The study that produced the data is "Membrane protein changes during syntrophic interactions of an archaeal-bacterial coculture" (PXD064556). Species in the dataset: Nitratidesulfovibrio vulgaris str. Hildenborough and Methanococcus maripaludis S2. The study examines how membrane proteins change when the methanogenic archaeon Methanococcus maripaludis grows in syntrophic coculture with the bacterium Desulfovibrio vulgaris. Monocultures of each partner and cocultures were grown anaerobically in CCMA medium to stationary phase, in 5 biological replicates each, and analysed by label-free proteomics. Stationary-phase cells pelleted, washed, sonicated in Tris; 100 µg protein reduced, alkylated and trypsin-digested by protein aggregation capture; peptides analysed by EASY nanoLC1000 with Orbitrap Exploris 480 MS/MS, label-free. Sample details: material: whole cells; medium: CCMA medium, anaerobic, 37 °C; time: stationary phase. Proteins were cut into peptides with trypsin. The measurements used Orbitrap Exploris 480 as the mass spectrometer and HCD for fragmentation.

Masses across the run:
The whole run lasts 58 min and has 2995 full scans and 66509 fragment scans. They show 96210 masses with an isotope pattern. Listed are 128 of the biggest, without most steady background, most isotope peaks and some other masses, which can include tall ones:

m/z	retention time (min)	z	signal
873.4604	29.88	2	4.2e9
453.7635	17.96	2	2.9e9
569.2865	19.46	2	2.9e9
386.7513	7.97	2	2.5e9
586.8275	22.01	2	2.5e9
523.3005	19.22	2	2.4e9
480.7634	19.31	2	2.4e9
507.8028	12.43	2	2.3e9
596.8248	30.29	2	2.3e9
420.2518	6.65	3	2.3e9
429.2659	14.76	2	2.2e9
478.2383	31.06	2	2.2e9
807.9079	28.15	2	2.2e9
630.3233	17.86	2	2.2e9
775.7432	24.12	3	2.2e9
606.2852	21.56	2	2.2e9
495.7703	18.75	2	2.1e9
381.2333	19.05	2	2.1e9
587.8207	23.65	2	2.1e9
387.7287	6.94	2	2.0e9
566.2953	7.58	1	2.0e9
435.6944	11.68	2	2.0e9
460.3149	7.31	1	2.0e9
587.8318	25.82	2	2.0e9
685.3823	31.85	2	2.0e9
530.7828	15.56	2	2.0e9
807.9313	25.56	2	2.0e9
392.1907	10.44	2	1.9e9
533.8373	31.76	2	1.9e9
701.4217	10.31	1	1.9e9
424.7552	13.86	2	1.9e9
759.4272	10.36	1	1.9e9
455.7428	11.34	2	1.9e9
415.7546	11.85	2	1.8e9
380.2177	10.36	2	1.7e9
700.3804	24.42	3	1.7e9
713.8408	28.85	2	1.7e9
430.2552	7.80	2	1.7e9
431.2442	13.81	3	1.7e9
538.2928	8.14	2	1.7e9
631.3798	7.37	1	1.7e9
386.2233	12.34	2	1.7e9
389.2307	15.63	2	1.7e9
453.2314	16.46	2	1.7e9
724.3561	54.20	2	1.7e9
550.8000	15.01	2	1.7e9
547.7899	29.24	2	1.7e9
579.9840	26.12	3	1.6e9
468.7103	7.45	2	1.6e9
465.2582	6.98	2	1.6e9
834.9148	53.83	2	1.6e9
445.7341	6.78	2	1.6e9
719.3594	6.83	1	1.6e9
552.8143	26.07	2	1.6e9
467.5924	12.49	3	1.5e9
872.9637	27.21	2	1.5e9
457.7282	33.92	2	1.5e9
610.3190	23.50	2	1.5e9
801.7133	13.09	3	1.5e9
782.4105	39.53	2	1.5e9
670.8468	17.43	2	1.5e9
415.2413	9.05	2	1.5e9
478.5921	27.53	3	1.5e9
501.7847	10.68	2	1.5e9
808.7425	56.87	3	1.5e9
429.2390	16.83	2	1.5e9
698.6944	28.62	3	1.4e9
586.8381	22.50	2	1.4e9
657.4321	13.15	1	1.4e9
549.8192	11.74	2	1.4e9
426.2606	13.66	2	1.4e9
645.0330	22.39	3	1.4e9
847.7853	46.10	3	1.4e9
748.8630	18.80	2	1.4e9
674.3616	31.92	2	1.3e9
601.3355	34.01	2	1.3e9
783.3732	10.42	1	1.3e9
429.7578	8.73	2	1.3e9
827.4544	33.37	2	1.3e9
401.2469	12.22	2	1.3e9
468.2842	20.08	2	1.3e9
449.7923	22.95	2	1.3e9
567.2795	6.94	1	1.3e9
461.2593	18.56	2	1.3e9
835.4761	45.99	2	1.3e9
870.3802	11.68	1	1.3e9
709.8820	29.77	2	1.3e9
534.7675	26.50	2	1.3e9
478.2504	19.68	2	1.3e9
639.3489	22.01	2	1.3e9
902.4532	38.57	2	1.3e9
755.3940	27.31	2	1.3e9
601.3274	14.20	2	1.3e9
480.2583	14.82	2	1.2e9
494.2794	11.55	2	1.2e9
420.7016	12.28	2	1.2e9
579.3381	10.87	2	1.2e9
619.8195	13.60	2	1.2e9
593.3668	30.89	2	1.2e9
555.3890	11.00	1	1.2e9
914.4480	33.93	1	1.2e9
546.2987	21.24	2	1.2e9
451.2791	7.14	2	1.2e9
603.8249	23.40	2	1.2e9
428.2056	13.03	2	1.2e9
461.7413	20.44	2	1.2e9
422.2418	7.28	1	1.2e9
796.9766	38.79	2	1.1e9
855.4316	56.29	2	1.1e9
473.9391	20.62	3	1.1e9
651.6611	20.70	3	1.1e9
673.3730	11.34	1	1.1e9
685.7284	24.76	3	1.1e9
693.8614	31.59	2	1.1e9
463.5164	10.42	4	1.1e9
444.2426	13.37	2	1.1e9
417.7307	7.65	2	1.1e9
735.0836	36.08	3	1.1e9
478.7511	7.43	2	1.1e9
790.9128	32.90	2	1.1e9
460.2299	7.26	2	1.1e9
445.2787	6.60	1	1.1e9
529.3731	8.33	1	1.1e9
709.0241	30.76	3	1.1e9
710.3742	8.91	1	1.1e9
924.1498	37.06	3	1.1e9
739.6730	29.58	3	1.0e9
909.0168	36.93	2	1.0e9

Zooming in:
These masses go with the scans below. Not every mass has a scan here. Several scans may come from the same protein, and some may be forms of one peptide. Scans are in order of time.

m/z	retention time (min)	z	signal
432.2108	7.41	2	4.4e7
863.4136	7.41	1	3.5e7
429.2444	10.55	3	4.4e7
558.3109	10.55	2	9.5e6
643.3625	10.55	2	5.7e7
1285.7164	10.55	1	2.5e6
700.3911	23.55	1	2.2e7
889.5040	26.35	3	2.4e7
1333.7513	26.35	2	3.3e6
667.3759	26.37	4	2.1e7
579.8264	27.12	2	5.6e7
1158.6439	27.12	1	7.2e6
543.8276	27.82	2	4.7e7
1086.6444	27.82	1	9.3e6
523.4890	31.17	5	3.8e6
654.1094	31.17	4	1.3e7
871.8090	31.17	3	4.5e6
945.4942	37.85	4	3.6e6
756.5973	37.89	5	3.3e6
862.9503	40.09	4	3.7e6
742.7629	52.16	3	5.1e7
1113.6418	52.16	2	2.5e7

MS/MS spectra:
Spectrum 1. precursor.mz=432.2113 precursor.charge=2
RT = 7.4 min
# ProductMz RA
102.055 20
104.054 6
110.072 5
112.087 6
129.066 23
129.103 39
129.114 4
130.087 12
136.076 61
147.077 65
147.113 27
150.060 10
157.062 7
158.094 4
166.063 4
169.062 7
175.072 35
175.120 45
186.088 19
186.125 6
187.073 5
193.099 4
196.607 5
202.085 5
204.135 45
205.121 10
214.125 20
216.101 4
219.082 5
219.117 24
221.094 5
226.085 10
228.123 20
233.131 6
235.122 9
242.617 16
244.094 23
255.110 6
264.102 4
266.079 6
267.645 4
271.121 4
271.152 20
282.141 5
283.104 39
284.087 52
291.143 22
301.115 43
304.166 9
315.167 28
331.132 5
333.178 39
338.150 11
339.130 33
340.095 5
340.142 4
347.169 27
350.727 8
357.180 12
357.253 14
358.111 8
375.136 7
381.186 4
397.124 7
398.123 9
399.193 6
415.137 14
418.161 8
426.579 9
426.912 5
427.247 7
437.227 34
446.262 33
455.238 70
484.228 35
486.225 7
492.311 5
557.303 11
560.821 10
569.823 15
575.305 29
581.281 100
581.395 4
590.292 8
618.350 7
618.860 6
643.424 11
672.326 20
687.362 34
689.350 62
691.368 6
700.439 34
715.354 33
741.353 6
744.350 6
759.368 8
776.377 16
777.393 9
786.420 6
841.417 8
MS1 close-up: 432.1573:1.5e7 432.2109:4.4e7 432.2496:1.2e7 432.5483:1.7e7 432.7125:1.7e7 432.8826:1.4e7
Leading candidate: SSNEIEGK - 0.99
Source protein: Phosphoenolpyruvate synthase (ppsA, Q6LY97, Methanococcus maripaludis)
Assignments: Imm-E at 102.055, y1-H2O at 129.103, y1-NH3 at 130.087, a2 at 147.077, y1 at 147.113, b2-H2O at 157.062, b2 at 175.072, y2-H2O at 186.125, y2 at 204.135, y3-H2O at 315.167, y3 at 333.178, NEI internal at 357.180, b4 at 418.161, y4 at 446.262, NEIE internal at 486.225, y5 at 575.305, y6-NH3 at 672.326, y6 at 689.350, y7 at 776.377
Further peaks fit a co-eluting peptide: RNPSPYPHGDR, charge 3, m/z 432.55; its peaks: y1 at 175.120, b2 at 271.152, y3 at 347.169, b4 at 455.238, y4 at 484.228, y5 at 581.281, b6 at 715.354, y6 at 744.350

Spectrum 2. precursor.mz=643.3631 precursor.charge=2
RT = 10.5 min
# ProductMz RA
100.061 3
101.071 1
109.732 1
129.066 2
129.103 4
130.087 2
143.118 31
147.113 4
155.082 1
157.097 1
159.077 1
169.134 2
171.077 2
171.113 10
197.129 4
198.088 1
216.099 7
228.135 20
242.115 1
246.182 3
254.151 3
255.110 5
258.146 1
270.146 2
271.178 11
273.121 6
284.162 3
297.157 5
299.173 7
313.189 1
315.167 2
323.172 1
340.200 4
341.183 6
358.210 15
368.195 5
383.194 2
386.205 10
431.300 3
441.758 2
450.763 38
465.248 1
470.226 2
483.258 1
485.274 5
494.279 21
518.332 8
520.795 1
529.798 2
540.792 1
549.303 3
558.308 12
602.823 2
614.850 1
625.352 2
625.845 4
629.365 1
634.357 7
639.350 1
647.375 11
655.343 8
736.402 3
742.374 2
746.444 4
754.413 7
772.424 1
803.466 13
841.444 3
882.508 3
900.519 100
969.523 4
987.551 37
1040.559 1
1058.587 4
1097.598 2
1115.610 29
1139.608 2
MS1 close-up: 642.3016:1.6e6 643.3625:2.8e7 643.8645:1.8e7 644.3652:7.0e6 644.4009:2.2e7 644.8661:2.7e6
Leading candidate: GIGASPGVESGKVK - 0.99
Source protein: Phosphoenolpyruvate synthase (ppsA, Q6LY97, Methanococcus maripaludis)
Assignments: GA-CO internal at 101.071, GA internal at 129.066, y1-H2O at 129.103, y1-NH3 at 130.087, a2 at 143.118, y1 at 147.113, PG internal at 155.082, GV internal at 157.097, AS internal at 159.077, b2 at 171.113, GAS-H2O internal at 198.088, GAS internal at 216.099, b3 at 228.135, SPG internal at 242.115, y2 at 246.182, PGV internal at 254.151, a4 at 271.178, b4 at 299.173, SPGV internal at 341.183, a5 at 358.210, b5-H2O at 368.195, PGVE internal at 383.194, b5 at 386.205, y4 at 431.300, y9-H2O++ at 441.758, y9++ at 450.763, b6-H2O at 465.248, PGVES internal at 470.226, b6 at 483.258, y10-H2O++ at 485.274, y10++ at 494.279, y5 at 518.332, y11-H2O++ at 520.795, y11++ at 529.798, y12-H2O++ at 549.303, y12++ at 558.308, y13++ at 614.850, y6-H2O at 629.365, parent-H2O++ at 634.357, b8 at 639.350, y6 at 647.375, y7 at 746.444, y8 at 803.466, y9-H2O at 882.508, y9 at 900.519, y10 at 987.551, y11 at 1058.587, y12-H2O at 1097.598, y12 at 1115.610, b13 at 1139.608

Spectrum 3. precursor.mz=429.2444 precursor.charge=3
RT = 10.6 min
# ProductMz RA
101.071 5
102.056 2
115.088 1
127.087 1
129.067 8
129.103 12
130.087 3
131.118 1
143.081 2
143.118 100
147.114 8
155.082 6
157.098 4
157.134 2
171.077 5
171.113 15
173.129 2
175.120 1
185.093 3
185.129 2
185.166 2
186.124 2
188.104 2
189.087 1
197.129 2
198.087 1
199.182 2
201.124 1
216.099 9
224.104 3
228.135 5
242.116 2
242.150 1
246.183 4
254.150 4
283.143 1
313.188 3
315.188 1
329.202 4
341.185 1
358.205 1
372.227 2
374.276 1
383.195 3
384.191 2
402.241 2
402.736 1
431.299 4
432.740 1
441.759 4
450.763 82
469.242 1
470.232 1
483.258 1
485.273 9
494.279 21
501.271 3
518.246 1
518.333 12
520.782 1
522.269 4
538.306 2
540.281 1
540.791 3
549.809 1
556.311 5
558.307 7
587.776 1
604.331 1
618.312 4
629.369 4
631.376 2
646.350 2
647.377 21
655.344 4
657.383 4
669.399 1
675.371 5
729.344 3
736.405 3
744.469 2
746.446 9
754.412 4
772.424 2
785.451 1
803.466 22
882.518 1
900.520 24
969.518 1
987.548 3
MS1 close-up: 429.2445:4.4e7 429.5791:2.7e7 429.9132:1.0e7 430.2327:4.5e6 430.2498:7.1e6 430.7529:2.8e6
Same neutral mass as scan 2, at another charge and at about the same time. Recurring here: that scan's y6, y7, y8, y9, y9++, y10, y10++ and y12++.
Leading candidate: GIGASPGVESGKVK - 0.99
Source protein: Phosphoenolpyruvate synthase (ppsA, Q6LY97, Methanococcus maripaludis)
Assignments: GA-CO internal at 101.071, Imm-E at 102.056, PG-CO internal at 127.087, GA internal at 129.067, y1-H2O at 129.103, y1-NH3 at 130.087, a2 at 143.118, y1 at 147.114, PG internal at 155.082, GV internal at 157.098, b2 at 171.113, SP internal at 185.093, GK internal at 186.124, GAS-H2O internal at 198.087, GAS internal at 216.099, SPG-H2O internal at 224.104, b3 at 228.135, SPG internal at 242.116, IGA internal at 242.150, y2 at 246.183, PGV internal at 254.150, y6-H2O++ at 315.188, SPGV internal at 341.185, SGKV internal at 372.227, y3 at 374.276, PGVE internal at 383.195, y8++ at 402.241, y4 at 431.299, y9-H2O++ at 441.759, y9++ at 450.763, b6 at 483.258, y10-H2O++ at 485.273, y10++ at 494.279, y5 at 518.333, b7-H2O at 522.269, b7 at 540.281, y12++ at 558.307, y6-H2O at 629.369, y6 at 647.377, y7 at 746.446, y8-H2O at 785.451, y8 at 803.466, y9-H2O at 882.518, y9 at 900.520, y10 at 987.548

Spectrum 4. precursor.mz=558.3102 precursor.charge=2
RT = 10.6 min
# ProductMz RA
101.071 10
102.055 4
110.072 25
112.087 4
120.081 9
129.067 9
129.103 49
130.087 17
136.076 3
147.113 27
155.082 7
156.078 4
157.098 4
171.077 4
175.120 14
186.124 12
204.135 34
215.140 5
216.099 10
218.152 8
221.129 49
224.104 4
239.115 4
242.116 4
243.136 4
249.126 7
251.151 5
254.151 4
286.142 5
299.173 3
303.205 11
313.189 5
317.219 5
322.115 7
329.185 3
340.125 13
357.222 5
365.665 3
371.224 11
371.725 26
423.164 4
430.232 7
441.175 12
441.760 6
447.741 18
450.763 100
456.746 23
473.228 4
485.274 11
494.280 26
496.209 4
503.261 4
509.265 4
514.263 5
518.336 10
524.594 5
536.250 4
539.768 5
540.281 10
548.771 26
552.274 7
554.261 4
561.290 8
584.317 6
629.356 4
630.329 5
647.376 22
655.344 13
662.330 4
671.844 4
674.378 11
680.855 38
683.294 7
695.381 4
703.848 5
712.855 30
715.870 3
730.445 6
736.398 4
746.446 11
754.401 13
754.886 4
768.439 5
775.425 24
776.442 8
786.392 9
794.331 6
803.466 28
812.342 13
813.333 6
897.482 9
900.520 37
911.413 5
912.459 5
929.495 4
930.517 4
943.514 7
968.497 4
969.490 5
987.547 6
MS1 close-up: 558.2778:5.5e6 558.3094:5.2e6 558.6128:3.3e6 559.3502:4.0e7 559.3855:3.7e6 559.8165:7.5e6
Against scan 3, this peptide measures about 170.11 Da lighter. The two peak together, so the shorter may have broken off the longer in the ion source. The peaks in common include scan 3's y5, y6, y7, y8, y9, y9++, y10 and y10++.
Leading candidate: GASPGVESGKVK - 0.99
Source protein: Phosphoenolpyruvate synthase (ppsA, Q6LY97, Methanococcus maripaludis)
Assignments: a2 at 101.071, Imm-E at 102.055, b2 at 129.067, y1-H2O at 129.103, y1-NH3 at 130.087, y1 at 147.113, b3 at 216.099, SPG-H2O internal at 224.104, SPG internal at 242.116, PGV internal at 254.151, GVE internal at 286.142, y9-H2O++ at 441.760, y9++ at 450.763, y10-H2O++ at 485.274, y10++ at 494.280, y5 at 518.336, y6 at 647.376, y7 at 746.446, y8 at 803.466, y9 at 900.520, y10 at 987.547

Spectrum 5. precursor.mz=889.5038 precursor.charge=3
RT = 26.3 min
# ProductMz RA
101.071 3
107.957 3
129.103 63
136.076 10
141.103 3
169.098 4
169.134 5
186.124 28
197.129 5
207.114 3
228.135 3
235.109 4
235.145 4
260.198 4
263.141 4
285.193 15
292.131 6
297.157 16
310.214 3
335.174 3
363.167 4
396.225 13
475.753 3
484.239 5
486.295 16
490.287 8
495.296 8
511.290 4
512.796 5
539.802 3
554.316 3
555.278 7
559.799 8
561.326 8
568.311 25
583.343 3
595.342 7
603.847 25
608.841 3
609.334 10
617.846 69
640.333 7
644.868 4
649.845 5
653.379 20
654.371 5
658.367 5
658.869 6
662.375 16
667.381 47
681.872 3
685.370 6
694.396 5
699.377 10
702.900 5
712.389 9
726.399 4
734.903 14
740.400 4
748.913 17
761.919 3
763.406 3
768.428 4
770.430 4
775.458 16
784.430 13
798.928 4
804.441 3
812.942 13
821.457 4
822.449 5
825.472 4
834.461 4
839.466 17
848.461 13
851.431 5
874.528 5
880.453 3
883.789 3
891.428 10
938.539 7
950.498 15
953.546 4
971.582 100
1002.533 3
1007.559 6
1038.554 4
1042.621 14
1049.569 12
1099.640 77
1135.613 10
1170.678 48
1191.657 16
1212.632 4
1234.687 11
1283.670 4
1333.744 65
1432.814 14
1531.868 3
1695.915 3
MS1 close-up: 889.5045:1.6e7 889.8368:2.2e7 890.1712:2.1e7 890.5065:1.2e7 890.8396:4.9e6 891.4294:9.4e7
Leading candidate: VGKPEEKAPAQVVYAGAPVITATEIK - 0.99
Source protein: Phosphoenolpyruvate synthase (ppsA, Q6LY97, Methanococcus maripaludis)
Assignments: Imm-Q at 101.071, a2 at 129.103, Imm-Y at 136.076, AP-CO internal at 141.103, AP internal at 169.098, PV-CO internal at 169.134, GK internal at 186.124, PV internal at 197.129, YA-CO internal at 207.114, QV internal at 228.135, YA internal at 235.109, VY-CO internal at 235.145, y2 at 260.198, VY internal at 263.141, b3 at 285.193, YAG internal at 292.131, PAQ internal at 297.157, PVI internal at 310.214, YAGA internal at 363.167, PAQV internal at 396.225, KPEE internal at 484.239, y9++ at 486.295, y4 at 490.287, PAQVV internal at 495.296, b5 at 511.290, PEEKA internal at 555.278, b11-NH3++ at 559.799, y5 at 561.326, b11++ at 568.311, b12-H2O++ at 608.841, b12-NH3++ at 609.334, b12++ at 617.846, b6 at 640.333, b13-NH3++ at 658.869, y6 at 662.375, b13++ at 667.381, b14-NH3++ at 740.400, b14++ at 748.913, b7 at 768.428, y7 at 775.458, b15++ at 784.430, b16++ at 812.942, b8-H2O at 821.457, b8 at 839.466, b17++ at 848.461, y8 at 874.528, y9 at 971.582, b10 at 1007.559, y10 at 1042.621, y11 at 1099.640, b11 at 1135.613, y12 at 1170.678, y23++ at 1191.657, b12 at 1234.687, b13 at 1333.744, y14 at 1432.814, y15 at 1531.868, b17 at 1695.915

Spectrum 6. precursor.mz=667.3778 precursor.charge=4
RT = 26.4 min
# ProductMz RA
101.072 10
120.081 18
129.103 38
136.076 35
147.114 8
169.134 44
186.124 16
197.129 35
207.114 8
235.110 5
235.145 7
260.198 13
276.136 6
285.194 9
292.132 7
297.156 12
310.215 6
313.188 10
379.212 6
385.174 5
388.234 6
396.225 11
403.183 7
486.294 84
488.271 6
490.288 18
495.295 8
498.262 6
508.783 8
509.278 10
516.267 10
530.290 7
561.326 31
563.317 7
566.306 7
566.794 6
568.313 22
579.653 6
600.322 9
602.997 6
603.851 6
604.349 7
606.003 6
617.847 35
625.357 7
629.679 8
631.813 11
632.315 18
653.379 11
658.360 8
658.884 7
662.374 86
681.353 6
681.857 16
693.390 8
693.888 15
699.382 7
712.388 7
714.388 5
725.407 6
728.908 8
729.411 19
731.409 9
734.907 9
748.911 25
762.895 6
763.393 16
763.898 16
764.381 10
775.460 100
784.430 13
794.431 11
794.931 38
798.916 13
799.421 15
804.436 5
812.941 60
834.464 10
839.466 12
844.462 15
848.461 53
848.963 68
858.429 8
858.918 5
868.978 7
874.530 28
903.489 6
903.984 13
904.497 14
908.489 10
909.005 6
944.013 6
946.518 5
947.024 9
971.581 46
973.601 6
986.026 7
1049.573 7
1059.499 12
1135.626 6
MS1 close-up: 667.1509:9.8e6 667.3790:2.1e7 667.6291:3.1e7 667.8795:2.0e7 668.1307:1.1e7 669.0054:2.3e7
Same neutral mass as scan 5, at another charge and at about the same time. Recurring here: that scan's y2, y4, y5, y6, y7, y8, y9 and y9++.
Leading candidate: VGKPEEKAPAQVVYAGAPVITATEIK - 0.99
Source protein: Phosphoenolpyruvate synthase (ppsA, Q6LY97, Methanococcus maripaludis)
Assignments: Imm-Q at 101.072, a2 at 129.103, Imm-Y at 136.076, y1 at 147.114, PV-CO internal at 169.134, GK internal at 186.124, PV internal at 197.129, YA-CO internal at 207.114, YA internal at 235.110, y2 at 260.198, b3 at 285.194, YAG internal at 292.132, PAQ internal at 297.156, PVI internal at 310.215, b11+++ at 379.212, y7++ at 388.234, PAQV internal at 396.225, TATE internal at 403.183, y9++ at 486.294, y4 at 490.288, PAQVV internal at 495.295, y5 at 561.326, b11++ at 568.313, b12++ at 617.847, PAQVVY internal at 658.360, y6 at 662.374, b14++ at 748.911, y7 at 775.460, b15++ at 784.430, b16-NH3++ at 804.436, b16++ at 812.941, b8 at 839.466, b17++ at 848.461, b17++ M+1 at 848.963, y8 at 874.530, b19++ at 946.518, b19++ M+1 at 947.024, y9 at 971.581, b11 at 1135.626

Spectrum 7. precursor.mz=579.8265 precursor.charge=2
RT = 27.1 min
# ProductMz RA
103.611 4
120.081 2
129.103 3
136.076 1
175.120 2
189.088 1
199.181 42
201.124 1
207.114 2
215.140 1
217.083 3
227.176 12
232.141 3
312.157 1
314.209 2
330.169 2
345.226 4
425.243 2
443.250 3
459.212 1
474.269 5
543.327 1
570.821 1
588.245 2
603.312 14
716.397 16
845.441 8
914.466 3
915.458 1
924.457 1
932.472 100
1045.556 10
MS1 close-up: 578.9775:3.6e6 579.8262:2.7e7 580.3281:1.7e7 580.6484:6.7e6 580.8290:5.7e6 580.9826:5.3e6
Leading candidate: IISEIEEIGR - 0.99
Source protein: Phosphoenolpyruvate synthase (ppsA, Q6LY97, Methanococcus maripaludis)
Assignments: y1 at 175.120, SE-CO internal at 189.088, a2 at 199.181, IS internal at 201.124, SE internal at 217.083, b2 at 227.176, y2 at 232.141, ISE-H2O internal at 312.157, b3 at 314.209, ISE internal at 330.169, y3 at 345.226, b4-H2O at 425.243, b4 at 443.250, SEIE internal at 459.212, y4 at 474.269, parent-H2O++ at 570.821, y5 at 603.312, y6 at 716.397, y7 at 845.441, y8-H2O at 914.466, y8 at 932.472, y9 at 1045.556

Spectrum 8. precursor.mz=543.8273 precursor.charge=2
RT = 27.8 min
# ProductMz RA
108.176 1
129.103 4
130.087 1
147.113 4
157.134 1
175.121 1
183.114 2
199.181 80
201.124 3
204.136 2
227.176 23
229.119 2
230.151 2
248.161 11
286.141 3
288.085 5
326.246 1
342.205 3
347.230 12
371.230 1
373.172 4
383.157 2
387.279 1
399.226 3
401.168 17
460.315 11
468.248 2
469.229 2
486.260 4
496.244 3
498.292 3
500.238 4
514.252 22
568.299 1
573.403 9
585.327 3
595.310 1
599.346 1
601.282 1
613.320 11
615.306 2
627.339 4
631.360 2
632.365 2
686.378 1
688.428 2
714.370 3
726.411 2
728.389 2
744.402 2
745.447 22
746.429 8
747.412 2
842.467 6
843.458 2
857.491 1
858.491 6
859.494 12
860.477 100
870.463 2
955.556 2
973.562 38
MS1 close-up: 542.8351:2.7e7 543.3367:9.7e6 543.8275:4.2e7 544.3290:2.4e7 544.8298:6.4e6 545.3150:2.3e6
Leading candidate: ILDGDILVTK - 0.99
Source protein: Phosphoenolpyruvate synthase (ppsA, Q6LY97, Methanococcus maripaludis)
Assignments: y1-H2O at 129.103, y1-NH3 at 130.087, y1 at 147.113, VT-H2O internal at 183.114, a2 at 199.181, VT internal at 201.124, b2 at 227.176, LD internal at 229.119, y2-H2O at 230.151, y2 at 248.161, LDG internal at 286.141, DGD internal at 288.085, ILV internal at 326.246, b3 at 342.205, y3 at 347.230, a4 at 371.230, b4 at 399.226, LDGD internal at 401.168, y4 at 460.315, a5 at 486.260, b5-H2O at 496.244, b5 at 514.252, y5 at 573.403, a6 at 599.346, b6 at 627.339, y6 at 688.428, y7 at 745.447, y8-H2O at 842.467, y8-NH3 at 843.458, y8 at 860.477, y9-H2O at 955.556, y9 at 973.562

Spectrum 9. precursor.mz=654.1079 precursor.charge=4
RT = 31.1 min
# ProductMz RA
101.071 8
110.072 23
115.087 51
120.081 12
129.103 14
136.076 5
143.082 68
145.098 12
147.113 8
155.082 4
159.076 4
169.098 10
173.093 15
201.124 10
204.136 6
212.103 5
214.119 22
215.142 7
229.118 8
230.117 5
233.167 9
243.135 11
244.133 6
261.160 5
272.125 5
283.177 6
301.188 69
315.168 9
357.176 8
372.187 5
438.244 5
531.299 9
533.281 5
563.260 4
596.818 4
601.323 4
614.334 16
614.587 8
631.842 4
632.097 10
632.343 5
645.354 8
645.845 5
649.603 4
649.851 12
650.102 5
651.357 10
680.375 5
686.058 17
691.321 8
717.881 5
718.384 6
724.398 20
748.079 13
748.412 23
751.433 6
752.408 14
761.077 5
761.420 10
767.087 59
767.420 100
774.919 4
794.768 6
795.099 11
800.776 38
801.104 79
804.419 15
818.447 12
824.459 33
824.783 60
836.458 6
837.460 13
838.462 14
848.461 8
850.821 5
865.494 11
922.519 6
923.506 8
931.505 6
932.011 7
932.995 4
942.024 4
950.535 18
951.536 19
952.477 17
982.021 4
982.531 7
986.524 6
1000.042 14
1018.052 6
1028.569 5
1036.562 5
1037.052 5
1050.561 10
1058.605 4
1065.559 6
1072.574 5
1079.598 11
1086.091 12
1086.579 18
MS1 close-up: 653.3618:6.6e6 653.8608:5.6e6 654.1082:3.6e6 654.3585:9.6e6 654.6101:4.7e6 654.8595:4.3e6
Leading candidate: AAATGADGVGLLRAE[Methyl]HMILGTGVHPGK - 0.50; else AAATGADGVGLLR[Methyl]AEHMILGTGVHPGK - 0.30; else other - 0.20
The doubt is over which residue is modified.
Source protein: Phosphoenolpyruvate synthase (ppsA, Q6LY97, Methanococcus maripaludis), if the peptide is right
Assignments (first sequence): Imm-H at 110.072, a2 at 115.087, y1-H2O at 129.103, b2 at 143.082, y1 at 147.113, y2 at 204.136, b3 at 214.119, DGV internal at 272.125, y3-H2O at 283.177, y3 at 301.188, b4 at 315.168, b5 at 372.187, y4 at 438.244, parent-H2O++++ at 649.603, parent-NH3++++ at 649.851, parent-NH3++++ M+1 at 650.102, y20+++ at 686.058, y21+++ at 724.398, y22+++ at 748.079, y22+++ M+1 at 748.412, y8 at 752.408, y23+++ at 767.087, y23+++ M+1 at 767.420, y24+++ at 800.776, y24+++ M+1 at 801.104, y9-NH3 at 848.461, y9 at 865.494, b19++ at 931.505, b19++ M+1 at 932.011, y18-NH3++ at 942.024, y18++ at 950.535, y21++ at 1086.091

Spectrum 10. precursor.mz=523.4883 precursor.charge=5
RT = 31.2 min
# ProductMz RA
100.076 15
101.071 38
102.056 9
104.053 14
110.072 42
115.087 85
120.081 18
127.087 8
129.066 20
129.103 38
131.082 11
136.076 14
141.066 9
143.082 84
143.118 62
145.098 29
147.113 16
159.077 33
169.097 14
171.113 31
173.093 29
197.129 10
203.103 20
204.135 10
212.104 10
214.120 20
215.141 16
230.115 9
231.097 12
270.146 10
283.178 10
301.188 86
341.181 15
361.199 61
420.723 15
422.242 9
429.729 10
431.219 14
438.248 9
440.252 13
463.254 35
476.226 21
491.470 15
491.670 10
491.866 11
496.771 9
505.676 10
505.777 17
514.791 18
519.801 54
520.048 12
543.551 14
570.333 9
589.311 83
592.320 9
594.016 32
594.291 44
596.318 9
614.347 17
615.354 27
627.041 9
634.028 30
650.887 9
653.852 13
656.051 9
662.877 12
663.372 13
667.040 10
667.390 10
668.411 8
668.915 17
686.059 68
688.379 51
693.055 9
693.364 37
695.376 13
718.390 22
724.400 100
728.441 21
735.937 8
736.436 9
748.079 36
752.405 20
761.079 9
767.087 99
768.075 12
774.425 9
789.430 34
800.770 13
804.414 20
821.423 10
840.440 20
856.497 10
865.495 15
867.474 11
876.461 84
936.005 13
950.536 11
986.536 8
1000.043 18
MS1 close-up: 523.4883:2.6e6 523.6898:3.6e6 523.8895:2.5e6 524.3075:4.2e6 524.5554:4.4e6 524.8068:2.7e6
Leading candidate: AAATGADGVGLLRAE[Methyl]HMILGTGVHPGK - 0.45; else AAATGADGVGLLR[Methyl]AEHMILGTGVHPGK - 0.30; else AAATGAD[Methyl]GVGLLRAEHMILGTGVHPGK - 0.05; else other - 0.20
The doubt is over which residue is modified.
Source protein: Phosphoenolpyruvate synthase (ppsA, Q6LY97, Methanococcus maripaludis), if the peptide is right
Assignments (first sequence): Imm-M at 104.053, Imm-H at 110.072, a2 at 115.087, y1-H2O at 129.103, b2 at 143.082, y1 at 147.113, y2 at 204.135, ATG-H2O internal at 212.104, b3 at 214.120, ATG internal at 230.115, y3-H2O at 283.178, y3 at 301.188, y4 at 438.248, y18+++ at 634.028, y20+++ at 686.059, y21+++ at 724.400, y22+++ at 748.079, y8 at 752.405, y23+++ at 767.087, y24+++ at 800.770, y9 at 865.495, y18++ at 950.536

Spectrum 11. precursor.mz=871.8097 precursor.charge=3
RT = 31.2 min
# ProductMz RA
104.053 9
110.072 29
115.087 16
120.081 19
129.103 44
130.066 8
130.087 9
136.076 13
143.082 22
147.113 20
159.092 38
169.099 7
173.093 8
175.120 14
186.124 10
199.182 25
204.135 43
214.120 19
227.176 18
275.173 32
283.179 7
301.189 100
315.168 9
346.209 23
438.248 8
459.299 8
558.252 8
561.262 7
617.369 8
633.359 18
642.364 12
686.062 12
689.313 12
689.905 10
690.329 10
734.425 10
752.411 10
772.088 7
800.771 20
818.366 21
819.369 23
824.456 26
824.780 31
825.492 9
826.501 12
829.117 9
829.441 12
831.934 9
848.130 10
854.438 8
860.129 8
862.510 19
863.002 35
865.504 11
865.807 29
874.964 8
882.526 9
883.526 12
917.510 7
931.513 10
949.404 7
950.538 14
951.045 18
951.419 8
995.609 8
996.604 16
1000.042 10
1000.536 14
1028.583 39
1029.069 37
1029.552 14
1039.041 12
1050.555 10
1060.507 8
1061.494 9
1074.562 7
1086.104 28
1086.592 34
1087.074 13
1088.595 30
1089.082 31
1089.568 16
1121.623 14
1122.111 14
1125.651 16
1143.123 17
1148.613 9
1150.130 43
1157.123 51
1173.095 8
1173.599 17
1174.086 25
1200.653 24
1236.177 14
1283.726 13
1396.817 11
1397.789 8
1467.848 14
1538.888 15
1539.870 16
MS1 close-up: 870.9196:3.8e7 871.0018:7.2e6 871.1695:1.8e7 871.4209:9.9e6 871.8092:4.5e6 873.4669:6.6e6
Leading candidate: AAATGADGVGLLRAE[Methyl]HMILGTGVHPGK - 0.50; else AAATGADGVGLLR[Methyl]AEHMILGTGVHPGK - 0.35; else other - 0.15
The doubt is over which residue is modified.
Source protein: Phosphoenolpyruvate synthase (ppsA, Q6LY97, Methanococcus maripaludis)
Assignments (first sequence): Imm-M at 104.053, Imm-H at 110.072, a2 at 115.087, y1-H2O at 129.103, y1-NH3 at 130.087, b2 at 143.082, y1 at 147.113, a3 at 186.124, y2 at 204.135, b3 at 214.120, y3-H2O at 283.179, y3 at 301.189, b4 at 315.168, y4 at 438.248, b7 at 558.252, y8 at 752.411, y24+++ at 800.771, y26+++ at 848.130, y9 at 865.504, parent-H2O+++ at 865.807, b18++ at 874.964, b19++ at 931.513, y18++ at 950.538, y18++ M+1 at 951.045, y20++ at 1028.583, b22++ at 1039.041, y21++ at 1086.104, b23++ at 1088.595, y22++ at 1121.623, b24-NH3++ at 1148.613, y23++ at 1150.130, b24++ at 1157.123, y24++ at 1200.653, y25++ at 1236.177

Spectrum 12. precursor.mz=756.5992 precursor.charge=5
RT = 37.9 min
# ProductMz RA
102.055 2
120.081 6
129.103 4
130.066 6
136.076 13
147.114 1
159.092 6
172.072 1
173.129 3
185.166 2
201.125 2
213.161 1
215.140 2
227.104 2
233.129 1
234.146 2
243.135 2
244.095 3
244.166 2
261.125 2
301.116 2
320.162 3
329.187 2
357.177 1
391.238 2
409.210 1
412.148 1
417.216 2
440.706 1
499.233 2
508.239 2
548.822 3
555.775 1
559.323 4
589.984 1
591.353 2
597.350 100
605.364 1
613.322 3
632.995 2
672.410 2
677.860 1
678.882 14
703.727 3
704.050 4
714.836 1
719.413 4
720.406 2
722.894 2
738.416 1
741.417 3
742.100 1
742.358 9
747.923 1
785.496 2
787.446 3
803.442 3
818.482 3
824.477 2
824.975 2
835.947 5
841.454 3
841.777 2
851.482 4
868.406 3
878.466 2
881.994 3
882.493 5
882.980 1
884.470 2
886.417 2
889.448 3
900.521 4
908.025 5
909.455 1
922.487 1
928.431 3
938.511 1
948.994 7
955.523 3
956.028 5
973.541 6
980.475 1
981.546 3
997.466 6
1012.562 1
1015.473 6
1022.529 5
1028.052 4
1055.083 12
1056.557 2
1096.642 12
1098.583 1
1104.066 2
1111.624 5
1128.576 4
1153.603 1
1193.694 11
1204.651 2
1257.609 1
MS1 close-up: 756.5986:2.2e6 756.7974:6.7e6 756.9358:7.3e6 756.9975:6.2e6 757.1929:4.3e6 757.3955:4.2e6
Leading candidate: RPMDIEWSIENGEIYMLQARPITTLTDKKDSK - 0.90
Source protein: Phosphoenolpyruvate synthase (ppsA, Q6LY97, Methanococcus maripaludis)
Assignments: Imm-E at 102.055, y1-H2O at 129.103, Imm-Y at 136.076, y1 at 147.114, Imm-W at 159.092, y2 at 234.146, ENG internal at 301.116, IEN internal at 357.177, b8-H2O++ at 499.233, b8++ at 508.239, b9-H2O++ at 555.775, y5 at 605.364, b5 at 613.322, y18+++ at 703.727, b12++ at 714.836, y19+++ at 741.417, b6 at 742.358, y14++ at 787.446, y21+++ at 803.442, y22+++ at 841.454, y15++ at 851.482, y23+++ at 884.470, y16++ at 908.025, b7 at 928.431, y17++ at 973.541, b8-H2O at 997.466, b8 at 1015.473, y18++ at 1055.083, y19++ at 1111.624, y21++ at 1204.651, b10 at 1257.609
Further peaks fit a co-eluting peptide: GVYPPVDILPSLSR, charge 2, m/z 756.93; its peaks: b3 at 320.162, b4 at 417.216, y5 at 559.323, y6 at 672.410, y7 at 785.496, y8 at 900.521, y10 at 1096.642, y11 at 1193.694

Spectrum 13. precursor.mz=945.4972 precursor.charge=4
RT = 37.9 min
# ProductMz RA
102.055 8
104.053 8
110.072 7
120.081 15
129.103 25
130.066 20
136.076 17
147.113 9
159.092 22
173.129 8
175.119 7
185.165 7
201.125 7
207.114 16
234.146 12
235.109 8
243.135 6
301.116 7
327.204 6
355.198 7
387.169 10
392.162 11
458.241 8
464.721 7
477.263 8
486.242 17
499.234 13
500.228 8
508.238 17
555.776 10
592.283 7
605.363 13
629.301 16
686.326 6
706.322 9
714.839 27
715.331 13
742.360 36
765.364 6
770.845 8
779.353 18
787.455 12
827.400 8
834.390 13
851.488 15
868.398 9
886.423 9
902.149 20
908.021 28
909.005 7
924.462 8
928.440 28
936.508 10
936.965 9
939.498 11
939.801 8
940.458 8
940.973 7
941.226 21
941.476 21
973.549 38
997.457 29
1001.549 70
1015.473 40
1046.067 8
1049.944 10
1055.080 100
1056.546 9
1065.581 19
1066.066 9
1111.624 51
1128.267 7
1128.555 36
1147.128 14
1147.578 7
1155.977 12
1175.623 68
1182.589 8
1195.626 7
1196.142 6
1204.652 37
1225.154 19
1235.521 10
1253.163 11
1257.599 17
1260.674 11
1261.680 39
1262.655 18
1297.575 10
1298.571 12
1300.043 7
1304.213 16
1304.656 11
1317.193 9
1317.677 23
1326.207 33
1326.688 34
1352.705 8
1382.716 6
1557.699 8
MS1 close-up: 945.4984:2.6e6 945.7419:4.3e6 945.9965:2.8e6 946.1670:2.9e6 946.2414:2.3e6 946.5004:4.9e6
Same neutral mass as scan 12, at another charge and at about the same time. The peaks in common include that scan's y5, y14++, y15++, y16++, y17++, y18++, y19++ and y21++.
Leading candidate: RPMDIEWSIENGEIYMLQARPITTLTDKKDSK - 0.90
Source protein: Phosphoenolpyruvate synthase (ppsA, Q6LY97, Methanococcus maripaludis)
Assignments: Imm-E at 102.055, Imm-M at 104.053, y1-H2O at 129.103, Imm-Y at 136.076, y1 at 147.113, Imm-W at 159.092, SI-CO internal at 173.129, SI internal at 201.125, y2 at 234.146, IE internal at 243.135, ENG internal at 301.116, b7++ at 464.721, y4 at 477.263, b8-H2O++ at 499.234, b4 at 500.228, b8++ at 508.238, b9-H2O++ at 555.776, y5 at 605.363, b10++ at 629.301, b11++ at 686.326, b12-NH3++ at 706.322, b12++ at 714.839, b6 at 742.360, b13-NH3++ at 770.845, b13++ at 779.353, y14++ at 787.455, y15++ at 851.488, y16++ at 908.021, b7 at 928.440, parent-H2O++++ at 940.973, parent-NH3++++ at 941.226, parent-NH3++++ M+1 at 941.476, y17++ at 973.549, b8-H2O at 997.457, b8 at 1015.473, y18-H2O++ at 1046.067, y18++ at 1055.080, y19++ at 1111.624, b9 at 1128.555, b30+++ at 1182.589, y21-H2O++ at 1195.626, y21-NH3++ at 1196.142, y21++ at 1204.652, y22-NH3++ at 1253.163, b10 at 1257.599, y22++ at 1261.680, y23-H2O++ at 1317.193, y23-NH3++ at 1317.677, y23++ at 1326.207, y24++ at 1382.716, b13 at 1557.699

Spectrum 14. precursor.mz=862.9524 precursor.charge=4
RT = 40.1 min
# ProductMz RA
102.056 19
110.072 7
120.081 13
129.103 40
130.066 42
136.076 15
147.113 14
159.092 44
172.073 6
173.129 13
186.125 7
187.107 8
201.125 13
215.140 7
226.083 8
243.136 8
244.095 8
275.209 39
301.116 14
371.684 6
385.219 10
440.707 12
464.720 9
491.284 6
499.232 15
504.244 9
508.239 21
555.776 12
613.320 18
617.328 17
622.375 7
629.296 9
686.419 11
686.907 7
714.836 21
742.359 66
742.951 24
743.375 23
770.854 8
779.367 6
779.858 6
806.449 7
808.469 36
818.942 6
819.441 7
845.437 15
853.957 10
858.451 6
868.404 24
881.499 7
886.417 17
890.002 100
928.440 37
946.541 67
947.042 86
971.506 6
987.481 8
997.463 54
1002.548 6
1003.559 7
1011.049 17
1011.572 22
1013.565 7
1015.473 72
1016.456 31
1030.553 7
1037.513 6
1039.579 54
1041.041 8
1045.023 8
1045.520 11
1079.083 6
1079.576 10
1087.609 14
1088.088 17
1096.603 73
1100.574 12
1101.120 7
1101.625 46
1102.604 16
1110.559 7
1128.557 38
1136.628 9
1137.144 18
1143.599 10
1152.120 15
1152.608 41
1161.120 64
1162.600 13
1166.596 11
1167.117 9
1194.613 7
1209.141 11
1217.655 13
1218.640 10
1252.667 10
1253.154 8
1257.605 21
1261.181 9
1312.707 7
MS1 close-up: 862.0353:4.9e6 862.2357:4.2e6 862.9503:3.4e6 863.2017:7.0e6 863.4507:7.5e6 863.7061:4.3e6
Against scan 12, this peptide measures about 330.18 Da lighter. The peaks in common include scan 12's b5, b6, b7, b8, b8++, b10, b12++ and y1. Shifted by that mass, divided by the ion's charge: scan 12's y16++ to 742.951 (y13++ here), y17++ to 808.469 (y14++ here), y18++ to 890.002 (y15++ here), y19++ to 946.541 (y16++ here), y21++ to 1039.579 (y18++ here).
Leading candidate: RPMDIEWSIENGEIYMLQARPITTLTDKK - 0.99
Source protein: Phosphoenolpyruvate synthase (ppsA, Q6LY97, Methanococcus maripaludis)
Assignments: Imm-E at 102.056, y1-H2O at 129.103, Imm-Y at 136.076, y1 at 147.113, Imm-W at 159.092, NG internal at 172.073, SI-CO internal at 173.129, y3-NH3++ at 187.107, SI internal at 201.125, IT internal at 215.140, EN-H2O internal at 226.083, IE internal at 243.136, EN internal at 244.095, y2 at 275.209, ENG internal at 301.116, b6++ at 371.684, b7++ at 464.720, y4 at 491.284, b8-H2O++ at 499.232, b8++ at 508.239, b9-H2O++ at 555.776, b5 at 613.320, y11++ at 622.375, b10++ at 629.296, b12++ at 714.836, b6 at 742.359, y13++ at 742.951, b13-NH3++ at 770.854, b13++ at 779.367, y14++ at 808.469, parent-H2O++++ at 858.451, y15-NH3++ at 881.499, y15++ at 890.002, b7 at 928.440, y16++ at 946.541, y16++ M+1 at 947.042, a8 at 987.481, b8-H2O at 997.463, y17-NH3++ at 1002.548, b8 at 1015.473, y18++ at 1039.579, y19-NH3++ at 1088.088, y19++ at 1096.603, b9-H2O at 1110.559, b9 at 1128.557, y20-H2O++ at 1152.120, y20-NH3++ at 1152.608, y20++ at 1161.120, y21-NH3++ at 1209.141, y21++ at 1217.655, y22-NH3++ at 1252.667, b10 at 1257.605, y22++ at 1261.181

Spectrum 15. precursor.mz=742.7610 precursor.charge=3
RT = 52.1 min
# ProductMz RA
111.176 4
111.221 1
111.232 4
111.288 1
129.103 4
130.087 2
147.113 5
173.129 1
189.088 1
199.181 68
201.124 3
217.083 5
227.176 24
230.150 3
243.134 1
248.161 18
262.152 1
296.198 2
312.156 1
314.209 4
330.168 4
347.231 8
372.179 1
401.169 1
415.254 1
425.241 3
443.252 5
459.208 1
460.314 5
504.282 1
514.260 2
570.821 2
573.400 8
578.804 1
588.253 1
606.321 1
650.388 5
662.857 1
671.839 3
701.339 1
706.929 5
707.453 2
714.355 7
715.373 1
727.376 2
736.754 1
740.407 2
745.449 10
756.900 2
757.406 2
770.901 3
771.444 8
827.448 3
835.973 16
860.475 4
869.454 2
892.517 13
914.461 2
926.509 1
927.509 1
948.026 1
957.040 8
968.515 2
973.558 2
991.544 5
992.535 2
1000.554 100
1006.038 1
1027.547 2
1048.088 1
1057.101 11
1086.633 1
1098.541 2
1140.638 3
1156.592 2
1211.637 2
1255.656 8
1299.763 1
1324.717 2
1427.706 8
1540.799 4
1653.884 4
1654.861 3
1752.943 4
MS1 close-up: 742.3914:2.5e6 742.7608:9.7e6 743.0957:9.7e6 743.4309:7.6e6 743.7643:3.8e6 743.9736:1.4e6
Compared with scan 7, this peptide measures about 1067.62 Da heavier. Shared peaks include scan 7's b2, b3 and b4. Moved by the same mass: scan 7's y2 to 1299.763 (y12 here).
Leading candidate: IISEIEEIGRILDGDILVTK - 0.99
Source protein: Phosphoenolpyruvate synthase (ppsA, Q6LY97, Methanococcus maripaludis)
Assignments: y1-H2O at 129.103, y1-NH3 at 130.087, y1 at 147.113, IS-CO internal at 173.129, SE-CO internal at 189.088, a2 at 199.181, IS internal at 201.124, SE internal at 217.083, b2 at 227.176, y2-H2O at 230.150, EI internal at 243.134, y2 at 248.161, b3-H2O at 296.198, ISE-H2O internal at 312.156, b3 at 314.209, ISE internal at 330.168, y3 at 347.231, EIE internal at 372.179, LDGD internal at 401.169, a4 at 415.254, b4-H2O at 425.241, b4 at 443.252, SEIE internal at 459.208, y4 at 460.314, b10++ at 570.821, y5 at 573.400, y12++ at 650.388, y13++ at 706.929, parent-H2O+++ at 736.754, y7 at 745.449, y14++ at 771.444, b15++ at 827.448, y15++ at 835.973, y8 at 860.475, y16++ at 892.517, b8 at 927.509, y17-H2O++ at 948.026, y17++ at 957.040, y9 at 973.558, y18-H2O++ at 991.544, y18++ at 1000.554, y19-H2O++ at 1048.088, y19++ at 1057.101, y10 at 1086.633, b10 at 1140.638, y12 at 1299.763, b15 at 1653.884

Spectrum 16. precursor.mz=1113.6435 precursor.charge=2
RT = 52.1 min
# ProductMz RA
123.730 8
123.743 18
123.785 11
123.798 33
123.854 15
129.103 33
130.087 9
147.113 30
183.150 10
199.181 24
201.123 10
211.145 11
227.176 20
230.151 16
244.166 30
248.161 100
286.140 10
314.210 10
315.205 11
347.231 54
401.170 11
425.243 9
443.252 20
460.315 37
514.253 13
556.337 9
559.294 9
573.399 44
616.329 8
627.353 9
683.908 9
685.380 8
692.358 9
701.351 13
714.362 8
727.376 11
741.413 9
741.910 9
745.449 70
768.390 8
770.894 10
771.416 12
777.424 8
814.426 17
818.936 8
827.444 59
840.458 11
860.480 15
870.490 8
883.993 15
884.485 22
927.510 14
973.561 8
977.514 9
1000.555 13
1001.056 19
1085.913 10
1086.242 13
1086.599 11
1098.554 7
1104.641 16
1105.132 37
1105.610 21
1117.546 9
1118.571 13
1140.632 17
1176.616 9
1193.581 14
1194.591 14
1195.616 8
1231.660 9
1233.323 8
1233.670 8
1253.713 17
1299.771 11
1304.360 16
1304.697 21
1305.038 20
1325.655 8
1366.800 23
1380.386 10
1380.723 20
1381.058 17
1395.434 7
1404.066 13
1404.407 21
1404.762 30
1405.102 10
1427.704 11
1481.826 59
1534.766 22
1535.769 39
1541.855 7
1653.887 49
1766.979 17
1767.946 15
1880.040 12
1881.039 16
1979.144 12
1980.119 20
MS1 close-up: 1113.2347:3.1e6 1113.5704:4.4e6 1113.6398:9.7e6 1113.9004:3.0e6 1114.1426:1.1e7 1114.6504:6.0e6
Same neutral mass as scan 15, at another charge and at about the same time. Recurring here: scan 15's y3, y4, y5, y7, y8, y9, y12 and y18++.
Leading candidate: IISEIEEIGRILDGDILVTK - 0.99
Source protein: Phosphoenolpyruvate synthase (ppsA, Q6LY97, Methanococcus maripaludis)
Assignments: y1-H2O at 129.103, y1-NH3 at 130.087, y1 at 147.113, a2 at 199.181, IS internal at 201.123, b2 at 227.176, y2-H2O at 230.151, y2 at 248.161, LDG internal at 286.140, b3 at 314.210, y3 at 347.231, LDGD internal at 401.170, b4-H2O at 425.243, b4 at 443.252, y4 at 460.315, b5 at 556.337, y5 at 573.399, b12++ at 683.908, b6 at 685.380, b13++ at 741.413, b13++ M+1 at 741.910, y7 at 745.449, b7 at 814.426, b15-NH3++ at 818.936, b15++ at 827.444, y8 at 860.480, b16++ at 883.993, b8 at 927.510, y9 at 973.561, y18++ at 1000.555, y18++ M+1 at 1001.056, parent-H2O++ at 1104.641, parent-NH3++ at 1105.132, b10 at 1140.632, b11 at 1253.713, y12 at 1299.771, b12 at 1366.800, b13 at 1481.826, b15 at 1653.887, b16 at 1766.979, b17 at 1880.040, b17 M+1 at 1881.039
Further peaks fit a co-eluting peptide: SSITVRNPFDLSTVGEVPLMSEAEAFAALER, charge 3, m/z 1112.90; its peaks: y7 at 777.424, y9 at 977.514, y11 at 1193.581, y14 at 1534.766

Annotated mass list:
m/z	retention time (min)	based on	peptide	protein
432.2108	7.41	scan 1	SSNEIEGK	ppsA
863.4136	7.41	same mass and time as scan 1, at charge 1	SSNEIEGK	ppsA
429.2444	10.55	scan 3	GIGASPGVESGKVK	ppsA
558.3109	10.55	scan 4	GASPGVESGKVK	ppsA
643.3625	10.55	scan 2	GIGASPGVESGKVK	ppsA
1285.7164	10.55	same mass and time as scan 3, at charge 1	GIGASPGVESGKVK	ppsA
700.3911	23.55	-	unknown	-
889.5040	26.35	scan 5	VGKPEEKAPAQVVYAGAPVITATEIK	ppsA
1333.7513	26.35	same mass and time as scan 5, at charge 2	VGKPEEKAPAQVVYAGAPVITATEIK	ppsA
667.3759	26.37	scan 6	VGKPEEKAPAQVVYAGAPVITATEIK	ppsA
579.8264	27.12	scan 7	IISEIEEIGR	ppsA
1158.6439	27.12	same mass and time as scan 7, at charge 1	IISEIEEIGR	ppsA
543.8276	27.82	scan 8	ILDGDILVTK	ppsA
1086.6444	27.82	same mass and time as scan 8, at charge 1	ILDGDILVTK	ppsA
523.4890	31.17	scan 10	AAATGADGVGLLRAE[Methyl]HMILGTGVHPGK (only a guess)	ppsA, if the peptide is right
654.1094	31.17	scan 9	AAATGADGVGLLRAE[Methyl]HMILGTGVHPGK (only a guess)	ppsA, if the peptide is right
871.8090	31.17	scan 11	AAATGADGVGLLRAE[Methyl]HMILGTGVHPGK (site uncertain)	ppsA
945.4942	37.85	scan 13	RPMDIEWSIENGEIYMLQARPITTLTDKKDSK	ppsA
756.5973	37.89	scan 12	RPMDIEWSIENGEIYMLQARPITTLTDKKDSK	ppsA
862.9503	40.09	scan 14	RPMDIEWSIENGEIYMLQARPITTLTDKK	ppsA
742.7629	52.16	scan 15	IISEIEEIGRILDGDILVTK	ppsA
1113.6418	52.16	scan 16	IISEIEEIGRILDGDILVTK	ppsA

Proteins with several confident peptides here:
- Scans 1, 2, 3, 4, 5, 6, 7, 8, 11, 12, 13, 14, 15 and 16: 10 peptides of Phosphoenolpyruvate synthase (ppsA, Q6LY97, Methanococcus maripaludis). These scans cover residues 296-335, 340-373, 442-467 and 479-505 of its 758 residues. Scans 9 and 10 may belong here too.